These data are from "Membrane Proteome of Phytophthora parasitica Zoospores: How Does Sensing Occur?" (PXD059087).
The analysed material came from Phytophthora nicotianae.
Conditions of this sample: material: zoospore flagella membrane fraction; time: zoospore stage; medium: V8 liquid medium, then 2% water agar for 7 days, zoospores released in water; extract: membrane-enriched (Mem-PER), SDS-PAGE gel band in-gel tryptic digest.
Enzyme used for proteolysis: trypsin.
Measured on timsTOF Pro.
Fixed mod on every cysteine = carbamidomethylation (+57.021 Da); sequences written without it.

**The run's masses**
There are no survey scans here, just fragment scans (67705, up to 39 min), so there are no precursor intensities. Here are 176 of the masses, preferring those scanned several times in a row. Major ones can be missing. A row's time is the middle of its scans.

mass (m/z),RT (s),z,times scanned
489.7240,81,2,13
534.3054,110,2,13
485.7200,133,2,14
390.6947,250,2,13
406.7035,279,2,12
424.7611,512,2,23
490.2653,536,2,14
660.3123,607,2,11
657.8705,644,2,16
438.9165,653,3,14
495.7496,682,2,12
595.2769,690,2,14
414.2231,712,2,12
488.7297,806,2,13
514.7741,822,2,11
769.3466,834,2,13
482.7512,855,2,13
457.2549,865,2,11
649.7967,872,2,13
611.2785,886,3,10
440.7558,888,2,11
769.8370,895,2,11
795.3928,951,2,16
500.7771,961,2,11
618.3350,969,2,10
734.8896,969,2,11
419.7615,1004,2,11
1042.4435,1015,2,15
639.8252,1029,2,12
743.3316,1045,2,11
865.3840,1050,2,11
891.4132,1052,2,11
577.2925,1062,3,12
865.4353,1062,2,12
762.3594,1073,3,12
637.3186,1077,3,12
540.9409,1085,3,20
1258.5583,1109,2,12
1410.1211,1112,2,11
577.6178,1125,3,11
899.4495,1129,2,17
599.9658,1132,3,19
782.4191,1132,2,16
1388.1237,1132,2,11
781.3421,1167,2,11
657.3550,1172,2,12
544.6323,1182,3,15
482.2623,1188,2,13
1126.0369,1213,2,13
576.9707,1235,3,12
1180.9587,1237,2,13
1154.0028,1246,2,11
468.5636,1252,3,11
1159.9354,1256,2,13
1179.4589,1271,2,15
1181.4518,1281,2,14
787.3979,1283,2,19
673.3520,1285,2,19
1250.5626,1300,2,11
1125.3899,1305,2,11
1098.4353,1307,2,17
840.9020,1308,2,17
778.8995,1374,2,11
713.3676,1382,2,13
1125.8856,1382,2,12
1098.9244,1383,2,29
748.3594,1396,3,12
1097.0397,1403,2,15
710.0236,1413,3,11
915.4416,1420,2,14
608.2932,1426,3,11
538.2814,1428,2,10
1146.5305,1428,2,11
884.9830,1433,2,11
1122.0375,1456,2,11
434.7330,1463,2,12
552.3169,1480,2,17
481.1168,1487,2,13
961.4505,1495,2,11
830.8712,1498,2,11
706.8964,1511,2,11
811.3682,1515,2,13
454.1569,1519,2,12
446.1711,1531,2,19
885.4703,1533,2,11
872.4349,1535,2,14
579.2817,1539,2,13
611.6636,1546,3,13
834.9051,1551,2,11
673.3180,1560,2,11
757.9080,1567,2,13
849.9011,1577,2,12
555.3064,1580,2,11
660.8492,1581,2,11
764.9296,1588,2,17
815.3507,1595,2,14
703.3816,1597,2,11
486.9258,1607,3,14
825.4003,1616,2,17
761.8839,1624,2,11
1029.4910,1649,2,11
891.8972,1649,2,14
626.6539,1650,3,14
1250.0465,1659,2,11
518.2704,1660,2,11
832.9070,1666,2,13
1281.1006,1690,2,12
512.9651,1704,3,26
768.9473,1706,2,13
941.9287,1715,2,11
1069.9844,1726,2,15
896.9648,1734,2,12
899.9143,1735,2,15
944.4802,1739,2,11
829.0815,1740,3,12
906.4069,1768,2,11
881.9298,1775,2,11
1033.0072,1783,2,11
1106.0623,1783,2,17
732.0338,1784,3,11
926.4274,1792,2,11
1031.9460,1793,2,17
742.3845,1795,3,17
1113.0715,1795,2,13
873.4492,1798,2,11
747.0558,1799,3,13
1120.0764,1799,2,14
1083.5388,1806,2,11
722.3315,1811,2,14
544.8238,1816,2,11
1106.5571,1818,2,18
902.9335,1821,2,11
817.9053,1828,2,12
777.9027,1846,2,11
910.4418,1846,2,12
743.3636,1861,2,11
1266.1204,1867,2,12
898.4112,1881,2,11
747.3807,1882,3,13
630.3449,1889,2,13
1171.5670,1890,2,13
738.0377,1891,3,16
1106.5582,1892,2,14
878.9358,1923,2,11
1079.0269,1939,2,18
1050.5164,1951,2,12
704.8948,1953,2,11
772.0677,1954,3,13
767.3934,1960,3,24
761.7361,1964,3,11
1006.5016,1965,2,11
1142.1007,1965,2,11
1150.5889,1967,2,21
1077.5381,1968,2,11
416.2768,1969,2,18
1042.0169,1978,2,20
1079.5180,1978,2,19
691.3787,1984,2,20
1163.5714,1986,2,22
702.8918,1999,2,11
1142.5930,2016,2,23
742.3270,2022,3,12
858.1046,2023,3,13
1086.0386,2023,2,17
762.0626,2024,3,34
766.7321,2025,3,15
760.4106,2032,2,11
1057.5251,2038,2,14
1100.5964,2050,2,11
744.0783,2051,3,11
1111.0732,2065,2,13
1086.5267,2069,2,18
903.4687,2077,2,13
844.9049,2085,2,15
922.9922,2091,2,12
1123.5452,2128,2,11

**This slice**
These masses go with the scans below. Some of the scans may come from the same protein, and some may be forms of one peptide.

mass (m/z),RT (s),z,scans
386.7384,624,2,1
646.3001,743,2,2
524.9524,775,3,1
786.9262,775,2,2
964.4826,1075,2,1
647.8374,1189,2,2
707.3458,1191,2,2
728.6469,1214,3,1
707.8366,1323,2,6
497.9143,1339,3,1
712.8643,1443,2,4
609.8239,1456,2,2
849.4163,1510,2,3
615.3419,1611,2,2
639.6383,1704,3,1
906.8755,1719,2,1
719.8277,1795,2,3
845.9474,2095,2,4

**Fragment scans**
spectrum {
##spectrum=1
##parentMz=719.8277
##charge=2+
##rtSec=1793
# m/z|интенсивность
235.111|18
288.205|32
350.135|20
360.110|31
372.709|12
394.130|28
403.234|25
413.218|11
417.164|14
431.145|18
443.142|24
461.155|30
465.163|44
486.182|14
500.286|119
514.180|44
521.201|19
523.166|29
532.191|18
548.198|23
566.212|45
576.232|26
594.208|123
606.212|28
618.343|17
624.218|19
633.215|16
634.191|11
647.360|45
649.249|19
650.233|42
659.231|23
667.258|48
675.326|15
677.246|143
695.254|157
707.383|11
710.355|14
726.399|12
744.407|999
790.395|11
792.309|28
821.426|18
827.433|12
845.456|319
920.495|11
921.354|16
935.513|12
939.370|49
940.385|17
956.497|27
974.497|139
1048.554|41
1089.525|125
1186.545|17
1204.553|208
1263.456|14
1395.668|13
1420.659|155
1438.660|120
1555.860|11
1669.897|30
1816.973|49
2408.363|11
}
Proposed peptide: AYDDETPFPDLR, probability 99%
Fragment assignments:
- 235.111: b2+
- 288.205: y2+
- 350.135: b3+
- 372.709: y6++
- 403.234: y3+
- 461.155: int(DDET)
- 465.163: b4+
- 500.286: y4+
- 523.166: int(YDDE)
- 566.212: a5+
- 594.208: b5+
- 647.360: y5+
- 667.258: a6+
- 677.246: b6-H2O+
- 695.254: b6+
- 726.399: y6-H2O+
- 744.407: y6+
- 792.309: b7+
- 845.456: y7+
- 939.370: b8+
- 956.497: y8-H2O+
- 974.497: y8+
- 1089.525: y9+
- 1186.545: y10-H2O+
- 1204.553: y10+
- 1438.660: precursor+
Looks chimeric with: YNLGAVNSINFAR (2+), giving y6+ 707.383, y7+ 821.426, y8+ 920.495, y10+ 1048.554

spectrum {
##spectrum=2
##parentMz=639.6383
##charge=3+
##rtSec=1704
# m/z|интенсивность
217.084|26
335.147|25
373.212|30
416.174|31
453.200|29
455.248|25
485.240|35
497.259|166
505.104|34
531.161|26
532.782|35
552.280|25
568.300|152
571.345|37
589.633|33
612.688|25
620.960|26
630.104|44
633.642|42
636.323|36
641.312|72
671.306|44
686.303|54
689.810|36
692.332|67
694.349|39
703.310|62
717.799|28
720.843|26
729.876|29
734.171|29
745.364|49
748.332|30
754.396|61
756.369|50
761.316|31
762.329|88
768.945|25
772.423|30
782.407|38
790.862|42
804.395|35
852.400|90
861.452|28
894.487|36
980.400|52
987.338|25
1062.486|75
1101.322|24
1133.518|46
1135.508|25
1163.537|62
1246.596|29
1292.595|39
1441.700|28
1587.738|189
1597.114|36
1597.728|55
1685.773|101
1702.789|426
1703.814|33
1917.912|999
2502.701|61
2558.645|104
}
Proposed peptide: TIDFGHIDYTWAHNAR, probability 99%
Fragment assignments:
- 497.259: y4+
- 568.300: y5+
- 633.642: precursor-H2O+++
- 671.306: b6+
- 692.332: y11++
- 720.843: y12++
- 1062.486: b9+
- 1133.518: y9+
- 1163.537: b10+
- 1246.596: y10+
- 1587.738: y13+
- 1685.773: y14-NH3+
- 1702.789: y14+

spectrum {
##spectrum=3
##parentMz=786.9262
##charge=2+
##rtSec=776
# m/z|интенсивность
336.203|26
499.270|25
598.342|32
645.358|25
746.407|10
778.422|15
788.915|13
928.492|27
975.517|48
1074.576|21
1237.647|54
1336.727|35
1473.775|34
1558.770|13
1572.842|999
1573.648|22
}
Proposed peptide: VHVYVTQTPAGSSVK, probability 99%
Fragment assignments:
- 336.203: b3+
- 499.270: b4+
- 598.342: b5+
- 645.358: y7+
- 746.407: y8+
- 778.422: precursor-NH3++
- 928.492: b8+
- 975.517: y10+
- 1074.576: y11+
- 1237.647: y12+
- 1336.727: y13+
- 1473.775: y14+
- 1572.842: precursor+

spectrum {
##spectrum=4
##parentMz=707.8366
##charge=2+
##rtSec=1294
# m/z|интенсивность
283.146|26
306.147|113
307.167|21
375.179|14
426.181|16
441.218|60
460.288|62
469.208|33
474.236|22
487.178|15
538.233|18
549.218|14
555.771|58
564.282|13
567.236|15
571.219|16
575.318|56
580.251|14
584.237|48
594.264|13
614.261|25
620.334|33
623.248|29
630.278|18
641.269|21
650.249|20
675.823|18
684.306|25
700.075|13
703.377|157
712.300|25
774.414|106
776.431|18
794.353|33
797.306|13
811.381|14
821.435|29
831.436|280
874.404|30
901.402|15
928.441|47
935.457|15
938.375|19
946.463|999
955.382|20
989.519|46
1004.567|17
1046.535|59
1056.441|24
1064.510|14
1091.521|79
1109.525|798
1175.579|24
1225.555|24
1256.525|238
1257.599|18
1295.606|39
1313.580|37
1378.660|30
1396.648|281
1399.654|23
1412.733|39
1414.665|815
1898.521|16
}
Proposed peptide: TGFYN(deam)GAQDTLAR, probability 99%
Fragment assignments:
- 306.147: b3+
- 441.218: a4+
- 460.288: y4+
- 469.208: b4+
- 575.318: y5+
- 584.237: b5+
- 623.248: b6-H2O+
- 684.306: a7+
- 703.377: y6+
- 712.300: b7+
- 774.414: y7+
- 831.436: y8+
- 928.441: y9-H2O+
- 946.463: y9+
- 955.382: b9+
- 1056.441: b10+
- 1091.521: y10-H2O+
- 1109.525: y10+
- 1295.606: y12-H2O+
- 1414.665: precursor+

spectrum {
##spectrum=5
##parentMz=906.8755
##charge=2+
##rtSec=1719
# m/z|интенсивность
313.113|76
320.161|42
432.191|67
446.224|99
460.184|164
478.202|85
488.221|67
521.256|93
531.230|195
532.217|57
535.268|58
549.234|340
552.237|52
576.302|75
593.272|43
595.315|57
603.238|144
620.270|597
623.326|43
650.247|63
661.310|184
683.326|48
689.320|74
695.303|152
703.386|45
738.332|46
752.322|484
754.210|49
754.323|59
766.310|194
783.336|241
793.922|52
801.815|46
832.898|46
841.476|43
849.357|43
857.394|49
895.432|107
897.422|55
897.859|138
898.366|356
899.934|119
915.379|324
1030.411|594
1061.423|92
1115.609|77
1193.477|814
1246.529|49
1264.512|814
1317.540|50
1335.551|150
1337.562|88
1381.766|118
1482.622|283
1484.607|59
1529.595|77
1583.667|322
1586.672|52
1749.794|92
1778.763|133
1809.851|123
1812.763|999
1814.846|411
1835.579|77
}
Proposed peptide: DNTFAAYDYGCSCLR, probability 99%
Fragment assignments:
- 313.113: b3-H2O+
- 320.161: int(TFA)
- 460.184: b4-H2O+
- 535.268: y4+
- 549.234: b5+
- 603.238: b6-NH3+
- 620.270: b6+
- 695.303: y5+
- 752.322: y6+
- 766.310: b7-NH3+
- 783.336: b7+
- 849.357: y14++
- 897.859: precursor-H2O++
- 898.366: b8+
- 915.379: y7+
- 1030.411: y8+
- 1061.423: b9+
- 1193.477: y9+
- 1264.512: y10+
- 1317.540: y11-H2O+
- 1335.551: y11+
- 1482.622: y12+
- 1583.667: y13+

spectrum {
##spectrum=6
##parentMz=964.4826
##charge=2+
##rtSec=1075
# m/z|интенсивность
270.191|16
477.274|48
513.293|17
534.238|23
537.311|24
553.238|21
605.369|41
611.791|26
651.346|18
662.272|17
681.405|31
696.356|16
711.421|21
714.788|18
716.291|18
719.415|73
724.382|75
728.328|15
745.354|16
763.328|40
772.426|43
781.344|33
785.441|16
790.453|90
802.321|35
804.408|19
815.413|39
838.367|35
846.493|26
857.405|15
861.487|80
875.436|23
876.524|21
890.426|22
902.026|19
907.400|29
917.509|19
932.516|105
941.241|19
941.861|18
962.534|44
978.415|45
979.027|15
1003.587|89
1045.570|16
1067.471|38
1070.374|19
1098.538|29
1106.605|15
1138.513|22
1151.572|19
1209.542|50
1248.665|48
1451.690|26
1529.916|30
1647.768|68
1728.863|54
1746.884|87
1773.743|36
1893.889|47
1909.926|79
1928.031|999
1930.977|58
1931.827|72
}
Proposed peptide: SYAETQTGSAAAANKPVVY, probability 99%
Fragment assignments:
- 477.274: y4+
- 605.369: y5+
- 662.272: b6-H2O+
- 719.415: y6+
- 763.328: b7-H2O+
- 781.344: b7+
- 790.453: y7+
- 815.413: b17-H2O++
- 838.367: b8+
- 861.487: y8+
- 907.400: b9-H2O+
- 932.516: y9+
- 978.415: b10-H2O+
- 1067.471: b11+
- 1138.513: b12+
- 1209.542: b13+
- 1248.665: y13+
- 1451.690: b15+
- 1728.863: b18-H2O+
- 1746.884: b18+

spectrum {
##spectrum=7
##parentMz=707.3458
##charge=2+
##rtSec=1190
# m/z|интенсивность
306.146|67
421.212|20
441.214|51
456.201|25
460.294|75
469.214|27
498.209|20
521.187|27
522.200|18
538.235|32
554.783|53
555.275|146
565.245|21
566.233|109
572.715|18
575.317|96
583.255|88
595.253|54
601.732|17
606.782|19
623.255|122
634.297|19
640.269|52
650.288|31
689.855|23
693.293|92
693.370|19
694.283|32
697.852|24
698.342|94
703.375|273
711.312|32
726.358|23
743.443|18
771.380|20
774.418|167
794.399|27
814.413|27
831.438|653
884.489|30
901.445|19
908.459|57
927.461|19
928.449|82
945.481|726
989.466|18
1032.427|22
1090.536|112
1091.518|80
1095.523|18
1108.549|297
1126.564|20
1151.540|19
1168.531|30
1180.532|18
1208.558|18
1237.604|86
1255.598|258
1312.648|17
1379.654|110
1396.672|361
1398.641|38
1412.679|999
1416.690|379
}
Against scan 4, this peptide measures about 0.98 Da lighter. The peaks in common include that scan's b3+, b4+, y4+, y5+, y6+, y7+ and y8+. Shifted by that mass: that scan's b5+ to 583.255, b7+ to 711.312, y9+ to 945.481, y10+ to 1108.549.
Proposed peptide: TGFYNGAQDTLAR, probability 99%
Fragment assignments:
- 306.146: b3+
- 441.214: a4+
- 460.294: y4+
- 469.214: b4+
- 554.783: y10++
- 565.245: b5-H2O+
- 566.233: b5-NH3+
- 575.317: y5+
- 583.255: b5+
- 623.255: b6-NH3+
- 640.269: b6+
- 693.293: b7-H2O+
- 694.283: b7-NH3+
- 698.342: precursor-H2O++
- 703.375: y6+
- 711.312: b7+
- 774.418: y7+
- 814.413: y8-NH3+
- 831.438: y8+
- 927.461: y9-H2O+
- 928.449: y9-NH3+
- 945.481: y9+
- 1090.536: y10-H2O+
- 1091.518: y10-NH3+
- 1108.549: y10+
- 1168.531: b11+
- 1237.604: y11-H2O+
- 1255.598: y11+
- 1312.648: y12+

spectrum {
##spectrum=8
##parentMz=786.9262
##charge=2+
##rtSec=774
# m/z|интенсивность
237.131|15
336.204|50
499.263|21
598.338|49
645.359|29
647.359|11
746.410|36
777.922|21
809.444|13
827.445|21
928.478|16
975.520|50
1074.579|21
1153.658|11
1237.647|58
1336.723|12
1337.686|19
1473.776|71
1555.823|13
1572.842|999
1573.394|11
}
The same precursor as scan 3 and at about the same time. Shared peaks include scan 3's b8+, y7+, y8+, y10+, y11+, y12+, y13+ and y14+.
Proposed peptide: VHVYVTQTPAGSSVK, probability 99%
Fragment assignments:
- 237.131: b2+
- 336.204: b3+
- 499.263: b4+
- 598.338: b5+
- 645.359: y7+
- 746.410: y8+
- 777.922: precursor-H2O++
- 809.444: b7-H2O+
- 827.445: b7+
- 928.478: b8+
- 975.520: y10+
- 1074.579: y11+
- 1237.647: y12+
- 1336.723: y13+
- 1473.776: y14+
- 1572.842: precursor+

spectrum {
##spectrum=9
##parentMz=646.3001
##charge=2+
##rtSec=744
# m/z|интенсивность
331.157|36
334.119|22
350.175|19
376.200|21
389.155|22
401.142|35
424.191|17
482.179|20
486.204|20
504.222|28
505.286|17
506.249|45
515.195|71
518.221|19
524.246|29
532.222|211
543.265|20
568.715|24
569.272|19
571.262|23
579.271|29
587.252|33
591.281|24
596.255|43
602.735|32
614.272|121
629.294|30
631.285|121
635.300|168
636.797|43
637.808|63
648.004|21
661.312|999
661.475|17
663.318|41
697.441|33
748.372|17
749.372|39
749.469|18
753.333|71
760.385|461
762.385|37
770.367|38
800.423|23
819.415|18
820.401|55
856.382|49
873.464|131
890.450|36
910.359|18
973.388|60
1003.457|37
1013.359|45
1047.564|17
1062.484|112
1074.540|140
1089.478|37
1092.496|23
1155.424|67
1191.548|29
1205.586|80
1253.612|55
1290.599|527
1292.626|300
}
Proposed peptide: GCSNIVPSACAR, probability 90%
Fragment assignments:
- 331.157: y6++
- 389.155: y3-NH3+
- 504.222: a5+
- 515.195: b5-NH3+
- 532.222: b5+
- 614.272: b6-NH3+
- 631.285: b6+
- 661.312: y6+
- 760.385: y7+
- 873.464: y8+
- 1074.540: y10+

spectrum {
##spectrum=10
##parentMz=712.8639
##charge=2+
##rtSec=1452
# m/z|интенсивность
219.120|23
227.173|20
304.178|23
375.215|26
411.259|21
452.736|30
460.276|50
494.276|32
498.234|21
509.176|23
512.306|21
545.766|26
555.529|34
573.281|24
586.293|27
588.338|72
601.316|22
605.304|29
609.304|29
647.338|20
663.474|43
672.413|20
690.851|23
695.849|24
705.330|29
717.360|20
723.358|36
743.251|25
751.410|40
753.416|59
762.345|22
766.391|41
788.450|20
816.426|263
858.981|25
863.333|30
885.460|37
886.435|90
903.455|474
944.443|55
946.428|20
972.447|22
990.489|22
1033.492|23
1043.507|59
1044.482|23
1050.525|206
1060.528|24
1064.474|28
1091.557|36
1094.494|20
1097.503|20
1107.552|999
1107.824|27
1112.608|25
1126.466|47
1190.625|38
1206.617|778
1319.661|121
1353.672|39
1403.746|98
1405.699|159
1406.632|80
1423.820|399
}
Proposed peptide: AFVGFSNNQELAK, probability 99%
Fragment assignments:
- 460.276: y4+
- 545.766: y10-NH3++
- 588.338: y5+
- 609.304: b6+
- 705.330: b7-H2O+
- 723.358: b7+
- 816.426: y7+
- 886.435: y8-NH3+
- 903.455: y8+
- 1033.492: y9-NH3+
- 1050.525: y9+
- 1094.494: b10+
- 1107.552: y10+
- 1206.617: y11+
- 1353.672: y12+

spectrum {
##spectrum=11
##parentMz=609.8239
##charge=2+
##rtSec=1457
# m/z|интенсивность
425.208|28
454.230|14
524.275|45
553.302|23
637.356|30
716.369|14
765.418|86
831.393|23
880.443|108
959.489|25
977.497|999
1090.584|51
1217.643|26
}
Proposed peptide: AGLPDGAIVYDK, probability 99%
Fragment assignments:
- 425.208: y3+
- 454.230: b5+
- 524.275: y4+
- 553.302: int(PDGAIV)
- 637.356: y5+
- 765.418: y7+
- 880.443: y8+
- 959.489: y9-H2O+
- 977.497: y9+
- 1090.584: y10+

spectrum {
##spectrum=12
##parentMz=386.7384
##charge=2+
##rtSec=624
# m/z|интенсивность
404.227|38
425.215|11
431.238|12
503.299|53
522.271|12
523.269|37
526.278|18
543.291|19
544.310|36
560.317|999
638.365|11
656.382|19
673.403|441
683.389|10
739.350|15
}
Proposed peptide: VLGVQTR, probability 90%
Fragment assignments:
- 404.227: y3+
- 503.299: y4+
- 543.291: y5-NH3+
- 560.317: y5+
- 656.382: y6-NH3+
- 673.403: y6+

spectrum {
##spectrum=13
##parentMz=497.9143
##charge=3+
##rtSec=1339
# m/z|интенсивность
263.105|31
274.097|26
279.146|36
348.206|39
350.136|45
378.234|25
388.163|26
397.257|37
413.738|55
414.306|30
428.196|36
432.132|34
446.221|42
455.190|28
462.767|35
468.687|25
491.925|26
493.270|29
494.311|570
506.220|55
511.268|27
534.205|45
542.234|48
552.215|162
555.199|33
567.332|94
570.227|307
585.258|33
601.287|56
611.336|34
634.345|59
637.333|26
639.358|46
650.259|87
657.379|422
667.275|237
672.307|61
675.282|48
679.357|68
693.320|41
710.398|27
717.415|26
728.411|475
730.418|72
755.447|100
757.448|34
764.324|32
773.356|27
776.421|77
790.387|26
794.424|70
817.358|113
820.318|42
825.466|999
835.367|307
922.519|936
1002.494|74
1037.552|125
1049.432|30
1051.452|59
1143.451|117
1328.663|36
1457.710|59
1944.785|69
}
Proposed peptide: YGSFDPPAYPIHK, probability 99%
Fragment assignments:
- 263.105: int(FD)
- 348.206: int(PIH)
- 350.136: int(SFD)
- 397.257: y3+
- 455.190: b4+
- 494.311: y4+
- 511.268: int(YPIH)
- 552.215: b5-H2O+
- 570.227: b5+
- 639.358: int(PPAYPI)
- 657.379: y5+
- 667.275: b6+
- 679.357: int(PAYPIH)
- 728.411: y6+
- 764.324: b7+
- 817.358: b8-H2O+
- 825.466: y7+
- 835.367: b8+
- 922.519: y8+
- 1037.552: y9+
- 1328.663: y12+

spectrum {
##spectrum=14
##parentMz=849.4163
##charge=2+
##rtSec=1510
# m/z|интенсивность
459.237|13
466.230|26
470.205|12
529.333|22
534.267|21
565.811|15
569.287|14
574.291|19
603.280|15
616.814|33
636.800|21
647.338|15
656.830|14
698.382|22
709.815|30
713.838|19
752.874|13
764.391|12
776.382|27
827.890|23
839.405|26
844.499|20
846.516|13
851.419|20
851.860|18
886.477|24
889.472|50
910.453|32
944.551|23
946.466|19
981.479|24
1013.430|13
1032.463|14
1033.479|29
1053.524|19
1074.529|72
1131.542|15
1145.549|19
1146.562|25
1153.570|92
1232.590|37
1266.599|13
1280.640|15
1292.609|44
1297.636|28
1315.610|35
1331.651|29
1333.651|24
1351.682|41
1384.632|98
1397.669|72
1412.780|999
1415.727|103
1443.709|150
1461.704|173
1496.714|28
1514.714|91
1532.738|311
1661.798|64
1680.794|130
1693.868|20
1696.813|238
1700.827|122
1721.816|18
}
Proposed peptide: STLSYIGHSQGTTQAF, probability 99%
Fragment assignments:
- 466.230: y4+
- 647.338: b6-H2O+
- 839.405: y8+
- 946.466: b9+
- 1033.479: y10+
- 1074.529: b10+
- 1131.542: b11+
- 1146.562: y11+
- 1232.590: b12+
- 1292.609: y12-NH3+
- 1315.610: b13-H2O+
- 1333.651: b13+
- 1443.709: b14-H2O+
- 1461.704: b14+
- 1514.714: b15-H2O+
- 1532.738: b15+

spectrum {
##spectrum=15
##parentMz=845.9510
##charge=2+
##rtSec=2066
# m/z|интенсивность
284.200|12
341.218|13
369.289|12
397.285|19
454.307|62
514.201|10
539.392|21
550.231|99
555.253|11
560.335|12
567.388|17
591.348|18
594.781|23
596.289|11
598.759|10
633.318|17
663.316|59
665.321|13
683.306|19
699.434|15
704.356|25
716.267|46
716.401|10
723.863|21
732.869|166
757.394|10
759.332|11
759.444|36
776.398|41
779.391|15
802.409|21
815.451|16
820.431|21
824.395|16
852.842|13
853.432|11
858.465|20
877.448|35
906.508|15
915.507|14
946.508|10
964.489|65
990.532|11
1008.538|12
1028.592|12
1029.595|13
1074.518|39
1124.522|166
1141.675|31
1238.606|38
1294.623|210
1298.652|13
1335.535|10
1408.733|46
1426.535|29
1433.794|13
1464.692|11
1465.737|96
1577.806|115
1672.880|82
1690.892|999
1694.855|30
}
Proposed peptide: ILGIGLCSTLICENK, probability 99%
Fragment assignments:
- 284.200: b3+
- 369.289: a4+
- 397.285: b4+
- 454.307: b5+
- 539.392: a6+
- 550.231: y4+
- 567.388: b6+
- 663.316: y5+
- 704.356: y12++
- 723.863: y13-H2O++
- 732.869: y13++
- 776.398: y6+
- 877.448: y7+
- 915.507: b9+
- 964.489: y8+
- 1028.592: b10+
- 1029.595: b10+ isotope
- 1124.522: y9+
- 1141.675: b11+
- 1294.623: y11+
- 1577.806: y14+
- 1690.892: precursor+

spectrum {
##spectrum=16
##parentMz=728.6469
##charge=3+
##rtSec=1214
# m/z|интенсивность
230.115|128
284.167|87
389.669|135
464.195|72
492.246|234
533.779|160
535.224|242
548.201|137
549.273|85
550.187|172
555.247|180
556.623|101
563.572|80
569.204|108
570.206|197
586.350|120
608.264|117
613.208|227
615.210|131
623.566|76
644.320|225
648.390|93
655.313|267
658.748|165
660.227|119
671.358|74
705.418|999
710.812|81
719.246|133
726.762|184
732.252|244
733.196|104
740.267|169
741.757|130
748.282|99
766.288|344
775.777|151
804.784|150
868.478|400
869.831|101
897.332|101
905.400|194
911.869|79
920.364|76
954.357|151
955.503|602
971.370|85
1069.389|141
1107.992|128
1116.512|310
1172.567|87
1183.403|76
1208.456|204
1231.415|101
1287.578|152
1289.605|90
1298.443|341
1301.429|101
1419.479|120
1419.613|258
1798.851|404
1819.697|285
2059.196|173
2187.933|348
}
Proposed peptide: DPHNAACMN(deam)GCSYGSLTVTK, probability 99%
Fragment assignments:
- 464.195: b4+
- 535.224: b5+
- 549.273: y10-H2O++
- 615.210: b11++
- 648.390: y6+
- 705.418: y7+
- 740.267: b13++
- 748.282: b7-H2O+
- 766.288: b7+
- 868.478: y8+
- 897.332: b8+
- 955.503: y9+
- 1069.389: b10+
- 1172.567: y11+
- 1287.578: y12+
- 1298.443: b12-H2O+
- 1819.697: b17-H2O+

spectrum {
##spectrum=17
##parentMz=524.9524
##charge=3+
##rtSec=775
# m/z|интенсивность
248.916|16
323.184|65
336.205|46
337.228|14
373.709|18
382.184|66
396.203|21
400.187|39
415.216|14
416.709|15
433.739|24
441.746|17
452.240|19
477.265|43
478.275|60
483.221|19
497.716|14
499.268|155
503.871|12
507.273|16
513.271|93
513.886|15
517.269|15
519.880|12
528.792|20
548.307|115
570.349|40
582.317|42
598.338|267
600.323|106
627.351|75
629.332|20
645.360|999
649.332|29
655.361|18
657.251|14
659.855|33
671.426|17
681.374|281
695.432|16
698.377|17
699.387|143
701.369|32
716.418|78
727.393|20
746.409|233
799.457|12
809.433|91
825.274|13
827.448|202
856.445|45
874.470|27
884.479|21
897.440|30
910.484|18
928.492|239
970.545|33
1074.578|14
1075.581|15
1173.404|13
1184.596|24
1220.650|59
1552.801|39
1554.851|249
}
Same neutral mass as scan 3, in a different charge state and at about the same time. Recurring here: scan 3's b3+, b4+, b5+, b8+, y7+, y8+ and y11+.
Proposed peptide: VHVYVTQTPAGSSVK, probability 99%
Fragment assignments:
- 323.184: y7++
- 336.205: b3+
- 373.709: y8++
- 400.187: int(PAGSS)
- 477.265: y5+
- 499.268: b4+
- 513.271: b9++
- 528.792: y11-H2O++
- 548.307: y6+
- 598.338: b5+
- 627.351: y7-H2O+
- 645.360: y7+
- 659.855: y13-H2O++
- 681.374: b6-H2O+
- 699.387: b6+
- 746.409: y8+
- 809.433: b7-H2O+
- 827.448: b7+
- 856.445: y9-H2O+
- 874.470: y9+
- 910.484: b8-H2O+
- 928.492: b8+
- 1074.578: y11+
- 1075.581: y11+ isotope

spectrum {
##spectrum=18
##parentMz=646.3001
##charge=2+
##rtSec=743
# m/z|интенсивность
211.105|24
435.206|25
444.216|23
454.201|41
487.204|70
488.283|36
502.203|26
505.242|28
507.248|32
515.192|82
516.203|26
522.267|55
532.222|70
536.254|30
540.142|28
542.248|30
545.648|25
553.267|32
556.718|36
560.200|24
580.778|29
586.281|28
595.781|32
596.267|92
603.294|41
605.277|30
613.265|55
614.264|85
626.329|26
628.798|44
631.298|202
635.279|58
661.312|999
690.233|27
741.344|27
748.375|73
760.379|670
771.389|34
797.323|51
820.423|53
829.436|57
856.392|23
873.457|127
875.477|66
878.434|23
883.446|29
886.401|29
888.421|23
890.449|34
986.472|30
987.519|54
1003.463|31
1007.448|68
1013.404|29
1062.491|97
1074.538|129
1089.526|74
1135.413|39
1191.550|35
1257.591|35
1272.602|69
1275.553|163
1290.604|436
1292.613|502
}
The same precursor as scan 9 and at about the same time. Recurring here: scan 9's b5+, b6+, y6+, y7+, y8+ and y10+.
Proposed peptide: GCSNIVPSACAR, probability 99%
Fragment assignments:
- 515.192: b5-NH3+
- 532.222: b5+
- 603.294: a6+
- 613.265: b6-H2O+
- 614.264: b6-NH3+
- 631.298: b6+
- 661.312: y6+
- 760.379: y7+
- 873.457: y8+
- 886.401: b9+
- 987.519: y9+
- 1074.538: y10+

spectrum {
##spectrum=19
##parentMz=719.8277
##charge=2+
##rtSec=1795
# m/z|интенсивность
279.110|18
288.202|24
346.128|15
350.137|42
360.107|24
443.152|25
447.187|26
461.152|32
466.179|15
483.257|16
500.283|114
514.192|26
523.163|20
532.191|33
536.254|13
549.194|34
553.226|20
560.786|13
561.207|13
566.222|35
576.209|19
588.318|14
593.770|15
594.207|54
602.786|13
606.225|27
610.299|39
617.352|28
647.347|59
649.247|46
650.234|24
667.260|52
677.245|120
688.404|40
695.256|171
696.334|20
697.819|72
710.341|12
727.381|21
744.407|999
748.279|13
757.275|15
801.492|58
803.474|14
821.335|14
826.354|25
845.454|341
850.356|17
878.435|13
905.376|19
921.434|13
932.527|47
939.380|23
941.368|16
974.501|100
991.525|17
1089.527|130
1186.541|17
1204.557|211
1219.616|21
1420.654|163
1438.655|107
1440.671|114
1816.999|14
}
Same precursor as scan 1 and at about the same time. Recurring here: scan 1's y2+, y4+, y5+, y6+, y7+, y8+, y9+ and y10+.
Proposed peptide: AYDDETPFPDLR, probability 99%
Fragment assignments:
- 288.202: y2+
- 346.128: int(DET)
- 350.137: b3+
- 360.107: int(DDE)
- 461.152: int(DDET)
- 483.257: y4-NH3+
- 500.283: y4+
- 536.254: y9-H2O++
- 593.770: y10-H2O++
- 594.207: b5+
- 602.786: y10++
- 647.347: y5+
- 667.260: a6+
- 677.245: b6-H2O+
- 695.256: b6+
- 727.381: y6-NH3+
- 744.407: y6+
- 845.454: y7+
- 939.380: b8+
- 974.501: y8+
- 1089.527: y9+
- 1186.541: y10-H2O+
- 1204.557: y10+
- 1438.655: precursor+

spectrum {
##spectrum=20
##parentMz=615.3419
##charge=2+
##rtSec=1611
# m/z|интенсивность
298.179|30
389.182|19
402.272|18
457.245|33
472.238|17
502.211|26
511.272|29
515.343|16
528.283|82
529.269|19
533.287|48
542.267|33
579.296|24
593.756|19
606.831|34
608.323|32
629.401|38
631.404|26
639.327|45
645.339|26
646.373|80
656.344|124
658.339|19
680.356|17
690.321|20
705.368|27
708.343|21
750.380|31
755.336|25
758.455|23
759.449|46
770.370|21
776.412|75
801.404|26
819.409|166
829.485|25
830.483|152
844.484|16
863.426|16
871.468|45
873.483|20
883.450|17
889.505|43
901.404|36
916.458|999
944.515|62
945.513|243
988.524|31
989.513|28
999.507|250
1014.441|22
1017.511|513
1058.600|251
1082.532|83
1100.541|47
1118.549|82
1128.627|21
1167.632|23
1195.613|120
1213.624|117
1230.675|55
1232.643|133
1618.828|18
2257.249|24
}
Proposed peptide: TALDAENIAALK, probability 90%
Fragment assignments:
- 402.272: y4+
- 472.238: b5+
- 606.831: precursor-NH3++
- 629.401: y6+
- 758.455: y7+
- 829.485: y8+
- 944.515: y9+
- 1128.627: y11+

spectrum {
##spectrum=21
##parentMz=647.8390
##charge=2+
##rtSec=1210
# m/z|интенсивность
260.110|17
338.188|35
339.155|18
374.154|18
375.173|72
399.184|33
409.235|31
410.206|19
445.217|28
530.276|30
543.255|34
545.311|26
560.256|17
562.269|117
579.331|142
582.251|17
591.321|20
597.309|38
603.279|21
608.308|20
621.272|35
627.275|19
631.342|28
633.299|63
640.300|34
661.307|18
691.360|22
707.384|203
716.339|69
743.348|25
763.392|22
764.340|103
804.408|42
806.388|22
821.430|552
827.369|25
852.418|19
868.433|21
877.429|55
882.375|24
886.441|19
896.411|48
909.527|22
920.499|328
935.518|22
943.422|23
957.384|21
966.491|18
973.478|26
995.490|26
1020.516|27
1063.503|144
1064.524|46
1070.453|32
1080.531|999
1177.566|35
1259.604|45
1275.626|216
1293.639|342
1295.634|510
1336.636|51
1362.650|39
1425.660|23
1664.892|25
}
Proposed peptide: TICVNQGLAYR, probability 99%
Fragment assignments:
- 260.110: int(CV)
- 338.188: y2+
- 374.154: int(CVN)
- 375.173: b3+
- 579.331: y5+
- 597.309: y10++
- 707.384: y6+
- 716.339: b6+
- 804.408: y7-NH3+
- 821.430: y7+
- 868.433: b8-H2O+
- 886.441: b8+
- 920.499: y8+
- 1063.503: y9-NH3+
- 1080.531: y9+

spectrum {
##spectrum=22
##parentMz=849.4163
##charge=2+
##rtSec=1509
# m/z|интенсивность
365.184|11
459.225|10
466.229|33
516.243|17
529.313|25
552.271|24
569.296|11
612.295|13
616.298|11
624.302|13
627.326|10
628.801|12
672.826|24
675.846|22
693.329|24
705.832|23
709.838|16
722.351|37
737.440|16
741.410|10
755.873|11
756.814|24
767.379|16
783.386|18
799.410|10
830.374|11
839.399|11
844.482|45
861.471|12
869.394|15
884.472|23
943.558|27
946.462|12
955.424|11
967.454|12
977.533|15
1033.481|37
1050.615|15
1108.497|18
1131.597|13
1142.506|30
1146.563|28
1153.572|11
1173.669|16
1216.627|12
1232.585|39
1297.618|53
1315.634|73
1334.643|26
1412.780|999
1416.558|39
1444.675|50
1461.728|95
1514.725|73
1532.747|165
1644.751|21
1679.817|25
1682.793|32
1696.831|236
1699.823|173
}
The same precursor as scan 14 and at about the same time. Shared peaks include that scan's b9+, b12+, b14+, b15+, y4+, y8+, y10+ and y11+.
Proposed peptide: STLSYIGHSQGTTQAF, probability 99%
Fragment assignments:
- 365.184: y3+
- 466.229: y4+
- 552.271: b5+
- 624.302: y6+
- 722.351: b14-H2O++
- 839.399: y8+
- 946.462: b9+
- 1033.481: y10+
- 1146.563: y11+
- 1232.585: b12+
- 1315.634: b13-H2O+
- 1444.675: b14-NH3+
- 1461.728: b14+
- 1514.725: b15-H2O+
- 1532.747: b15+

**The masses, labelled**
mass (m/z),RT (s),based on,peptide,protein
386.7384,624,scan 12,VLGVQTR,Uncharacterized protein (W2KMC9)
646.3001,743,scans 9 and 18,GCSNIVPSACAR,Uncharacterized protein (W2KMC9)
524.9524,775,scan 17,VHVYVTQTPAGSSVK,Lipase (W2GQR2)
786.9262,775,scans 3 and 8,VHVYVTQTPAGSSVK,Lipase (W2GQR2)
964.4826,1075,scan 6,SYAETQTGSAAAANKPVVY,Lipase (W2GQR2)
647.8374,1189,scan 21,TICVNQGLAYR,Tyrosinase copper-binding domain-containing protein (W2HJL6)
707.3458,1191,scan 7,TGFYNGAQDTLAR,Lipase (W2GQR2)
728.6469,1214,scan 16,DPHNAACMN(deam)GCSYGSLTVTK,Uncharacterized protein (W2KMC9)
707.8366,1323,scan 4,TGFYN(deam)GAQDTLAR,Lipase (W2GQR2)
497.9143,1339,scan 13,YGSFDPPAYPIHK,Lipase (W2GQR2)
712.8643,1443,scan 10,AFVGFSNNQELAK,Lipase (W2GQR2)
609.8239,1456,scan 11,AGLPDGAIVYDK,Lipase (W2GQR2)
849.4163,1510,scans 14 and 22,STLSYIGHSQGTTQAF,Lipase (W2GQR2)
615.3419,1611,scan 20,TALDAENIAALK,Uncharacterized protein (W2KMC9)
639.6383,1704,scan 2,TIDFGHIDYTWAHNAR,Lipase (W2GQR2)
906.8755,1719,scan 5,DNTFAAYDYGCSCLR,Lipase (W2GQR2)
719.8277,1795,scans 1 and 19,AYDDETPFPDLR,Uncharacterized protein (W2KMC9)
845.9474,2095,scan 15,ILGIGLCSTLICENK,Lipase (W2GQR2)

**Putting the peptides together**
- Scans 1, 9, 12, 16, 18, 19 and 20: 5 peptides of Uncharacterized protein (L917_14361, W2KMC9). These scans cover residues 67-78, 131-137, 150-169, 198-209 and 215-226 of its 240 residues.
- Scans 2, 3, 4, 5, 6, 7, 8, 10, 11, 13, 14, 15, 17 and 22: 10 peptides of Lipase (L915_09898, W2GQR2). These scans cover residues 68-86, 169-195, 279-293, 304-333, 336-348, 354-366 and 375-402 of its 421 residues.